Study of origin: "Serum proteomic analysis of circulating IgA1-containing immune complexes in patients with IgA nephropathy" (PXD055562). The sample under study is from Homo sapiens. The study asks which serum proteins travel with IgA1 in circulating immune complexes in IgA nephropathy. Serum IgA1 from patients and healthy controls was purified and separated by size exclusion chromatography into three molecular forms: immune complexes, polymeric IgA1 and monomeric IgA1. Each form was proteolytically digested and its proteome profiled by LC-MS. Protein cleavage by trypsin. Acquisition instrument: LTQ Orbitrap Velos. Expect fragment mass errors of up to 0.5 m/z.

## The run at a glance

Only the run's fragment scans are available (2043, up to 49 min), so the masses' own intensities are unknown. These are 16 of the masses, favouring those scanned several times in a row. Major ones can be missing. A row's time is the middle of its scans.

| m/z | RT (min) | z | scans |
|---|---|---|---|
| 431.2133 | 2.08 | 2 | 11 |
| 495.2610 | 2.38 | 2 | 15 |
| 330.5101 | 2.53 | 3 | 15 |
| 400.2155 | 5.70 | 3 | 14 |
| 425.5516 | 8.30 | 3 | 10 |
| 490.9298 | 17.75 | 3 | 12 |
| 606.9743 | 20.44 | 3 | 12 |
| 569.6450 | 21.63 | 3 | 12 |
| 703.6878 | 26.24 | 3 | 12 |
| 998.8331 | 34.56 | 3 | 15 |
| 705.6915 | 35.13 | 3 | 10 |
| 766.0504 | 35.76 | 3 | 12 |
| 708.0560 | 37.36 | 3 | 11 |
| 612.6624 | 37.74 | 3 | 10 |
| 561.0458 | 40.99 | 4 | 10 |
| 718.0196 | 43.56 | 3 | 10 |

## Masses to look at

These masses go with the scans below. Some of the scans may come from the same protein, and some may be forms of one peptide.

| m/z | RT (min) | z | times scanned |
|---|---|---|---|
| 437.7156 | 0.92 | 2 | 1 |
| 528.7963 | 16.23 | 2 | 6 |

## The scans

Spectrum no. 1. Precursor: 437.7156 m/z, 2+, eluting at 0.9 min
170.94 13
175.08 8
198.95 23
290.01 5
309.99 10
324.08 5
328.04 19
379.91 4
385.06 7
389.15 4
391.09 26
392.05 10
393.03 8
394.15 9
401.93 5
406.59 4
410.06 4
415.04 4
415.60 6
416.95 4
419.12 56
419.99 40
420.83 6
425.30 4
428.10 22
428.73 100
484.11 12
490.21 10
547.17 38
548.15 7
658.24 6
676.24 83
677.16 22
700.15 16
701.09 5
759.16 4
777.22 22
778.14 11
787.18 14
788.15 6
What it could be: {"PTEGVTDR": "99%"}
Ion assignments: {"y(1)+": 175.08, "y(2)+": 290.01, "y(3)+": 391.09, "y(4)+": 490.21, "y(5)+": 547.17, "y(6)+": 676.24, "y(7)+": 777.22, "y(7)++": 389.15, "b(2)+": 198.95, "b(3)+": 328.04, "b(4)+": 385.06, "b(5)+": 484.11, "b(7)+": 700.15, "y(6)-H2O+": 658.24, "y(7)-H2O+": 759.16, "b(3)-H2O+": 309.99, "a(2)+": 170.94, "precursor-H2O++": 428.73, "y(5)+ isotope": 548.15, "y(6)+ isotope": 677.16, "b(7)+ isotope": 701.09, "y(7)+ isotope": 778.14}

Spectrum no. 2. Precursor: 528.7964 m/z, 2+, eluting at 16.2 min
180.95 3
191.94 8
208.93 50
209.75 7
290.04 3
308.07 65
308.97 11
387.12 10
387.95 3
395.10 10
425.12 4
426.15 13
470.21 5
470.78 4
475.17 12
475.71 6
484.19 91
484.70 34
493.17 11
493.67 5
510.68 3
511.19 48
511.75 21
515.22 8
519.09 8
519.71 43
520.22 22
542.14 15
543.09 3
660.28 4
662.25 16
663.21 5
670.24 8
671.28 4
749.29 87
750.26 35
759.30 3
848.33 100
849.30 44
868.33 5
What it could be: not identified

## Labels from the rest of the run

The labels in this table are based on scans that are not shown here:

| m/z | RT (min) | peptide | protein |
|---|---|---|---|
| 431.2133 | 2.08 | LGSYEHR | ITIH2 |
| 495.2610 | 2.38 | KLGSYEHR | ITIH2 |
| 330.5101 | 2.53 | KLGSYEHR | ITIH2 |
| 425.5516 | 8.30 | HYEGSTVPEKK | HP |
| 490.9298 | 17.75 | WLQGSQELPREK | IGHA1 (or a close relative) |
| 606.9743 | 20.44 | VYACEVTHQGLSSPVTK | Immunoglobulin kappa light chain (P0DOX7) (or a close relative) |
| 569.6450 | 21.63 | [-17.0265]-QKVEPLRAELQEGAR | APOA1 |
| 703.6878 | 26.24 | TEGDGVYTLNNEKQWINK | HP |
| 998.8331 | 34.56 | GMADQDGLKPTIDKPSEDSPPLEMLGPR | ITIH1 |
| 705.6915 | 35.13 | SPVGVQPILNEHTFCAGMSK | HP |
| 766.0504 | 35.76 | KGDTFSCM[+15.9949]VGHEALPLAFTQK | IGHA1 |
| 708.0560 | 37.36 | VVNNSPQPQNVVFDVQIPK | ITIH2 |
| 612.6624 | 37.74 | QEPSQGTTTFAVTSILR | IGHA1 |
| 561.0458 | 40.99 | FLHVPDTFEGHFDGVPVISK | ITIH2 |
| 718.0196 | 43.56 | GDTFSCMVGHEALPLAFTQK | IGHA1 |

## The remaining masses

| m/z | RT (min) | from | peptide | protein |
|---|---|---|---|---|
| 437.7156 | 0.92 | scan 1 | PTEGVTDR | ITIH1 |
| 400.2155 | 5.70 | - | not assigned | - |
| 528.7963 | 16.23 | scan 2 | not assigned | - |